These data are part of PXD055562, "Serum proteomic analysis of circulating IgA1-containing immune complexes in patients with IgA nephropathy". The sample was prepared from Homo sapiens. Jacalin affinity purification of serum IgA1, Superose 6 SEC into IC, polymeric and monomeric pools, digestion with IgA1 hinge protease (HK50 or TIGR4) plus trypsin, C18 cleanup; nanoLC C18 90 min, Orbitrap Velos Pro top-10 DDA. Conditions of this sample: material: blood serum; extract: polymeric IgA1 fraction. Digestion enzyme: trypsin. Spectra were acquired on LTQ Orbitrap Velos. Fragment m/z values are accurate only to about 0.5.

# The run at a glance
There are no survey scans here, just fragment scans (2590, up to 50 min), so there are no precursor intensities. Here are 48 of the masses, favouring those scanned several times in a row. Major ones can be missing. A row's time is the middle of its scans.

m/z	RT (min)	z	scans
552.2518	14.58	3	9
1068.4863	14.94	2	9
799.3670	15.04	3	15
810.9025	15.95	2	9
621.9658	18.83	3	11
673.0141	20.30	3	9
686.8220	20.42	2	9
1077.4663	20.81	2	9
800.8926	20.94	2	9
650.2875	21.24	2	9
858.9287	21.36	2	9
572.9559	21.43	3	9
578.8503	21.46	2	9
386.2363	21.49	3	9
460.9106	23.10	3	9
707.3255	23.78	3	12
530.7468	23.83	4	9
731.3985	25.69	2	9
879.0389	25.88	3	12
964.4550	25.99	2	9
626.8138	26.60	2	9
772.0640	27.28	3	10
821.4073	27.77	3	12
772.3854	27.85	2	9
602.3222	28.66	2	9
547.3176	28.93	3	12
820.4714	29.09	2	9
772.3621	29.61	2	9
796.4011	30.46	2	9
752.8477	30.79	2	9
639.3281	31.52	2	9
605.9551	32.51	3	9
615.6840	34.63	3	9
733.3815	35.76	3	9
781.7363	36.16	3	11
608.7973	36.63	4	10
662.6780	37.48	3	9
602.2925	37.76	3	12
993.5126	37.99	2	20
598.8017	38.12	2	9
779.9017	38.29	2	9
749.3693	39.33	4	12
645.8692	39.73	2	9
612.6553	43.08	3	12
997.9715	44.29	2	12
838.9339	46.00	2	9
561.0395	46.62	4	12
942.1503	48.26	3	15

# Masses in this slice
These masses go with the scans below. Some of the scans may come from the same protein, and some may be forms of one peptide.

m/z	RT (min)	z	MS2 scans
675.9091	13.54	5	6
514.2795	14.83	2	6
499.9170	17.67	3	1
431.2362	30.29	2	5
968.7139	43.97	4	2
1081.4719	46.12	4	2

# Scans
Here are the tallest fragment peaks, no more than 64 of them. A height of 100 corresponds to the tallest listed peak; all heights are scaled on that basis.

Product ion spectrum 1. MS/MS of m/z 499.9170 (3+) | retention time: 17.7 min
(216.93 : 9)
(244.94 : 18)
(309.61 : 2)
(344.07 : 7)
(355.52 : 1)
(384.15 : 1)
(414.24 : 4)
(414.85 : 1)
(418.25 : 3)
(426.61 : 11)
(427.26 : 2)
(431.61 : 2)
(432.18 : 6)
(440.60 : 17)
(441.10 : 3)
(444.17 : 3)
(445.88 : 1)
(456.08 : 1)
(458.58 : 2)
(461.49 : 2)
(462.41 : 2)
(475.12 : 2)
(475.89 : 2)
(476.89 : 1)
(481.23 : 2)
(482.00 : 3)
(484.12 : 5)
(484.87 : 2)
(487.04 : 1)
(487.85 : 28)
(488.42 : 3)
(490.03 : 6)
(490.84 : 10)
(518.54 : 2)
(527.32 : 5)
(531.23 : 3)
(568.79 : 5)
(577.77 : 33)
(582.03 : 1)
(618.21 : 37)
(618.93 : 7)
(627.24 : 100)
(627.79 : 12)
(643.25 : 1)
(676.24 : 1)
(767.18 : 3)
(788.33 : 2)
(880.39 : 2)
Marked peaks: b4^2 at 216.93, y6^2 at 309.61, y4 at 418.25, b9^2 at 440.60, b5 at 490.03, b10^2 at 490.84, y6 at 618.21, b13^2 at 627.24, b9 at 880.39
Sequence: FLGDGM[Oxidation]GVSTVTAAR
Est. probability: 90%
Lower-ranked matches: none
From: Alkaline phosphatase, tissue-nonspecific isozyme (ALPL, P05186) (or a close relative)

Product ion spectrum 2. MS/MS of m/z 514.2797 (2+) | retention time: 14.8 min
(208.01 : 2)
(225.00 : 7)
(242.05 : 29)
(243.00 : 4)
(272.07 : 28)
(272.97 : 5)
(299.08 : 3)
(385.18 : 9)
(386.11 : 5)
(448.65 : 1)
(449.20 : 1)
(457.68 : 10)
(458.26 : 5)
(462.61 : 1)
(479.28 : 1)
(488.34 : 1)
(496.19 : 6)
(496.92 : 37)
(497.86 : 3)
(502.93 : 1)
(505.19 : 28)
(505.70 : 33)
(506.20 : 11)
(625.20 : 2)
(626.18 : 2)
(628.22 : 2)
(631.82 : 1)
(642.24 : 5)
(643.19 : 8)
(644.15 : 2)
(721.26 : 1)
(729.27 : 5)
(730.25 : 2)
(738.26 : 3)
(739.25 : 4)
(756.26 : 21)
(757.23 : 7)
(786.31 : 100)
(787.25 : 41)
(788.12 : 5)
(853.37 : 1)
Marked peaks: b3-NH3 at 225.00, b3 at 242.05, y2 at 272.07, b4 at 299.08, y7-H2O^2 or y7-NH3^2 at 385.18, y9^2 at 457.68, parent-H2O^2 at 505.19, y5 at 628.22, y6 at 729.27, y6 isotope at 730.25, b8-H2O at 738.26, b8-NH3 at 739.25, b8 at 756.26, b8 isotope at 757.23, y7 at 786.31, y7 isotope at 787.25, b9 at 853.37
Sequence: LGAGTPCRPR
Est. probability: 70%
Lower-ranked matches: NAAEELKPR (confidence 5%)
The evidence is split between these peptides.
From: Small ribosomal subunit protein mS26 (MRPS26, Q9BYN8), if the peptide is right

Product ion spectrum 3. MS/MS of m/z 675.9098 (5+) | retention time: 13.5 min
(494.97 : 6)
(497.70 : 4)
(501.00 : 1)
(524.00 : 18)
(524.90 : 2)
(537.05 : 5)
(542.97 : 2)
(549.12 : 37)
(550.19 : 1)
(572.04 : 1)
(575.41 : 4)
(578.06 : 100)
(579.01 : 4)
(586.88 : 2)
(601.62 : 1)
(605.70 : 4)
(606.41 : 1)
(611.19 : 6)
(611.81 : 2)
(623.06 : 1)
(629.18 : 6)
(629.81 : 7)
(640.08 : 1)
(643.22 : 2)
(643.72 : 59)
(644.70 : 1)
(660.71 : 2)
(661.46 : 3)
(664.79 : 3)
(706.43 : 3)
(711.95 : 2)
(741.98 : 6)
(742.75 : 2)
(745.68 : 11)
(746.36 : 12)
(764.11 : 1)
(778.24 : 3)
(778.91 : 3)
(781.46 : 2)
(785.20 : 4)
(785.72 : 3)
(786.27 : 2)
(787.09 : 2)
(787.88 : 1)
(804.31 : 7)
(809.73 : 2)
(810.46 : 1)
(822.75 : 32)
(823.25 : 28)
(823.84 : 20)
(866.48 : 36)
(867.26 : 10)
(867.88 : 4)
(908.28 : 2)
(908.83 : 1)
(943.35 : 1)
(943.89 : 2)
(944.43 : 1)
Marked peaks: y18^3 at 578.06, b17^2 at 822.75, y18^2 at 866.48
Sequence: DSPEPGAGLGIGDMAFEGDM[Oxidation]GAAGGDGELGSPLRR
Est. probability: 60%
Lower-ranked matches: none
From: PH and SEC7 domain-containing protein 2 (PSD2, Q9BQI7), if the peptide is right

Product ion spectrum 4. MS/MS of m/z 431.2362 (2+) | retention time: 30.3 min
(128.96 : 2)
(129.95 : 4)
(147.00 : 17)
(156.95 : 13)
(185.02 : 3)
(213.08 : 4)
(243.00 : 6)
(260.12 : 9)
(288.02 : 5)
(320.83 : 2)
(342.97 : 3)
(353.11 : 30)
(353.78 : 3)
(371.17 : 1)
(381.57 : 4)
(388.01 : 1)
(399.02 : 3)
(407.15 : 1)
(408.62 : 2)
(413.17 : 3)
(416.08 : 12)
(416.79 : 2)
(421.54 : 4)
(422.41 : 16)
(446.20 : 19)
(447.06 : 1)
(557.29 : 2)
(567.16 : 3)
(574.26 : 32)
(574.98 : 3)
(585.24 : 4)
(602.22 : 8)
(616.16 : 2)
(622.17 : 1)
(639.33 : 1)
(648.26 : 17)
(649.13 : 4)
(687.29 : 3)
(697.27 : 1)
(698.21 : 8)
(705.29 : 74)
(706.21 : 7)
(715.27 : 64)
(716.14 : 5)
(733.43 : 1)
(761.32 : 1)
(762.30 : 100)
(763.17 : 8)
Marked peaks: y1-NH3 at 129.95, y1 at 147.00, y2 or a2 at 260.12, b2 at 288.02, y6^2 at 353.11, parent-H2O^2 at 422.41, y5-NH3 at 557.29, y5 at 574.26, b5-NH3 at 585.24, b5 at 602.22, b6-H2O at 697.27, b6-NH3 at 698.21, y6 at 705.29, y6 isotope at 706.21, b6 at 715.27, b6 isotope at 716.14
Sequence: RMAQDLK
Est. probability: 80%
Lower-ranked matches: none
From: Nuclear pore glycoprotein p62 (NUP62, P37198), if the peptide is right

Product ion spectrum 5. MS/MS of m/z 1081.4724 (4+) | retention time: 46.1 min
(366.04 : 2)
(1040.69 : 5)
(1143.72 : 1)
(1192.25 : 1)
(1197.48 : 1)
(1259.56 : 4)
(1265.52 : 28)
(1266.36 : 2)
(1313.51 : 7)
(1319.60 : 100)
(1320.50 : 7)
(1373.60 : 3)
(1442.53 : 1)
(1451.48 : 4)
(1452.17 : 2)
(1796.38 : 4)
Marked peaks: y32-H2O^3 at 1265.52, y10-H2O at 1313.51, y24^2 at 1451.48
Sequence: FESM[Oxidation]GDHGYYSMLGDFSKLNINSMHNREYYMAEVDR
Est. probability: 35%
Lower-ranked matches: FESMGDHGYYSM[Oxidation]LGDFSKLNINSMHNREYYMAEVDR (confidence 15%); FESMGDHGYYSMLGDFSKLNINSMHNREYYM[Oxidation]AEVDR (confidence 5%); FESMGDHGYYSMLGDFSKLNINSM[Oxidation]HNREYYMAEVDR (confidence 5%)
Same sequence; the site is what is uncertain.
From: Probable ribonuclease ZC3H12B (ZC3H12B, Q5HYM0), if the peptide is right

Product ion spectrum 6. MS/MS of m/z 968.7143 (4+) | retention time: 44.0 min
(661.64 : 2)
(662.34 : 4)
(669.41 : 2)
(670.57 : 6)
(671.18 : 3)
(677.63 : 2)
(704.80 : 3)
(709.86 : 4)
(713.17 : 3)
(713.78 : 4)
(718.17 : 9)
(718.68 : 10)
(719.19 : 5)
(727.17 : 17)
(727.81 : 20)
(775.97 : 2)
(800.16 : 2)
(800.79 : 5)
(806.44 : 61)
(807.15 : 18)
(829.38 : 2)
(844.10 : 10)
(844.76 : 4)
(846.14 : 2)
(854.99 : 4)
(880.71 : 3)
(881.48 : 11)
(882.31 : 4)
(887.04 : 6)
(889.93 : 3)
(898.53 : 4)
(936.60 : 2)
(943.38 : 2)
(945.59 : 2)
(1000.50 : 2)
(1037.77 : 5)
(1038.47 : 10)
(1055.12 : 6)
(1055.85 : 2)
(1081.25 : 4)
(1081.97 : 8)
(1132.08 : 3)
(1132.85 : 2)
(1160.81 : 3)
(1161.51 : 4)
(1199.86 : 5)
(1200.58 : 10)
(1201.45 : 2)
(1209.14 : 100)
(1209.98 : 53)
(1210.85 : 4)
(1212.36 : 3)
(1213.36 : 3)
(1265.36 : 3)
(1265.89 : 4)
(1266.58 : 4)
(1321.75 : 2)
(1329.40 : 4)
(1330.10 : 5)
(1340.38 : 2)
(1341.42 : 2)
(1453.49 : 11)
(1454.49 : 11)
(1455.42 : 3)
Marked peaks: b19^3 at 727.81, b8 at 1000.50
Sequence: SFNNHRPM[Oxidation]DPEVIAQDIEATM[Oxidation]NSALNELRELER
Est. probability: 90%
Lower-ranked matches: none
From: SLIT-ROBO Rho GTPase-activating protein 2 (SRGAP2, O75044)

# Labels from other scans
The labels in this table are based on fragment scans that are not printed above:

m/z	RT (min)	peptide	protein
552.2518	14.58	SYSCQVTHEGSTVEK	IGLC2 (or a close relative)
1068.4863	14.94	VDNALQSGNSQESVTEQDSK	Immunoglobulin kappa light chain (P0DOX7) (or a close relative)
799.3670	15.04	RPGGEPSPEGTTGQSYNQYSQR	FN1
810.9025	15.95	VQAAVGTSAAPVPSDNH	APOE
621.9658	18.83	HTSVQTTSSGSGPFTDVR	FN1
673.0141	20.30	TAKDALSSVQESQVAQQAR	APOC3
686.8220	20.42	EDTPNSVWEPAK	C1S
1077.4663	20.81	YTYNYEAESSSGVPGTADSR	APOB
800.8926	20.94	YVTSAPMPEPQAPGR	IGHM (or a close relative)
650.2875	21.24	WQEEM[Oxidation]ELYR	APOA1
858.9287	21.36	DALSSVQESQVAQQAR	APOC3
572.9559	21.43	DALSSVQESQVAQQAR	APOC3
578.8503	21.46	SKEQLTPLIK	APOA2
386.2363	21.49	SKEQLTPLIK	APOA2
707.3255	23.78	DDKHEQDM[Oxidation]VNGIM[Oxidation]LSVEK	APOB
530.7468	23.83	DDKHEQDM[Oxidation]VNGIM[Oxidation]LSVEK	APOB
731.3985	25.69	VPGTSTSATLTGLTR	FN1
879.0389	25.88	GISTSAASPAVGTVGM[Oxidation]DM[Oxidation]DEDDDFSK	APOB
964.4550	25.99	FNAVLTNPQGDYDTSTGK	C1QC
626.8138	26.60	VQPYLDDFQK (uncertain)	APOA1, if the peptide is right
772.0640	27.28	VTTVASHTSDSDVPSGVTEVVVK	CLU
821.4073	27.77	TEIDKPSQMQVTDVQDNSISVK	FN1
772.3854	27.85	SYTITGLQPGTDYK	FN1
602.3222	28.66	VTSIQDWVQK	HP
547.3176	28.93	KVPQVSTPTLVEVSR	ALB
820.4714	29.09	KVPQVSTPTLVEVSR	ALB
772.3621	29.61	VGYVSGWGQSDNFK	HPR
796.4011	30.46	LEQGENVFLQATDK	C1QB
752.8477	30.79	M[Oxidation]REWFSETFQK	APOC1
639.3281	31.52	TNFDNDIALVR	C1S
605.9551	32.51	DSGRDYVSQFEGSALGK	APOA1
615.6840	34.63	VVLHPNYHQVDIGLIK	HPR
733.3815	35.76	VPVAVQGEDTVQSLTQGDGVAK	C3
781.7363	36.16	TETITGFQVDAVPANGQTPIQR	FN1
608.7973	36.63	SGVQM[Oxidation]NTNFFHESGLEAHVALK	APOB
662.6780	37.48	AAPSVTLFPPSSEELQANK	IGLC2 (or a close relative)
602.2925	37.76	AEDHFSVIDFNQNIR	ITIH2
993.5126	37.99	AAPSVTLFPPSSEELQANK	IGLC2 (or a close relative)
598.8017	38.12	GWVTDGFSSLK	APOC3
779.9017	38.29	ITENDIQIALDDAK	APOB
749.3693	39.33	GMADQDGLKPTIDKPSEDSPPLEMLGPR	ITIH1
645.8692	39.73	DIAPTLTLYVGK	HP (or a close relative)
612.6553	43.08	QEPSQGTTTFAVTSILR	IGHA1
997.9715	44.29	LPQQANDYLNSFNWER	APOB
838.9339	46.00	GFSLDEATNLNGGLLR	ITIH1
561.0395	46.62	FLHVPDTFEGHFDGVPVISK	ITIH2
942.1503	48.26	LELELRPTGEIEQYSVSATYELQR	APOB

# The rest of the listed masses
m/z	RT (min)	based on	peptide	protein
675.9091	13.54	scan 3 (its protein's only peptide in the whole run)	DSPEPGAGLGIGDMAFEGDM[Oxidation]GAAGGDGELGSPLRR (uncertain)	PSD2, if the peptide is right (rests on one peptide)
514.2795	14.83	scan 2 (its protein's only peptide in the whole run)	LGAGTPCRPR (uncertain)	MRPS26, if the peptide is right (rests on one peptide)
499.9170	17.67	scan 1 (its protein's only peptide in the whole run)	FLGDGM[Oxidation]GVSTVTAAR	ALPL (or a close relative) (rests on one peptide)
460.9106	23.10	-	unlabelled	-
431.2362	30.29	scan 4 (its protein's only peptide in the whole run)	RMAQDLK (uncertain)	NUP62, if the peptide is right (rests on one peptide)
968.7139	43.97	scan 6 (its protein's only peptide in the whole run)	SFNNHRPM[Oxidation]DPEVIAQDIEATM[Oxidation]NSALNELRELER	SRGAP2 (rests on one peptide)
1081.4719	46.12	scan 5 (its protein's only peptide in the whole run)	FESM[Oxidation]GDHGYYSMLGDFSKLNINSMHNREYYMAEVDR (only a guess)	ZC3H12B, if the peptide is right (rests on one peptide)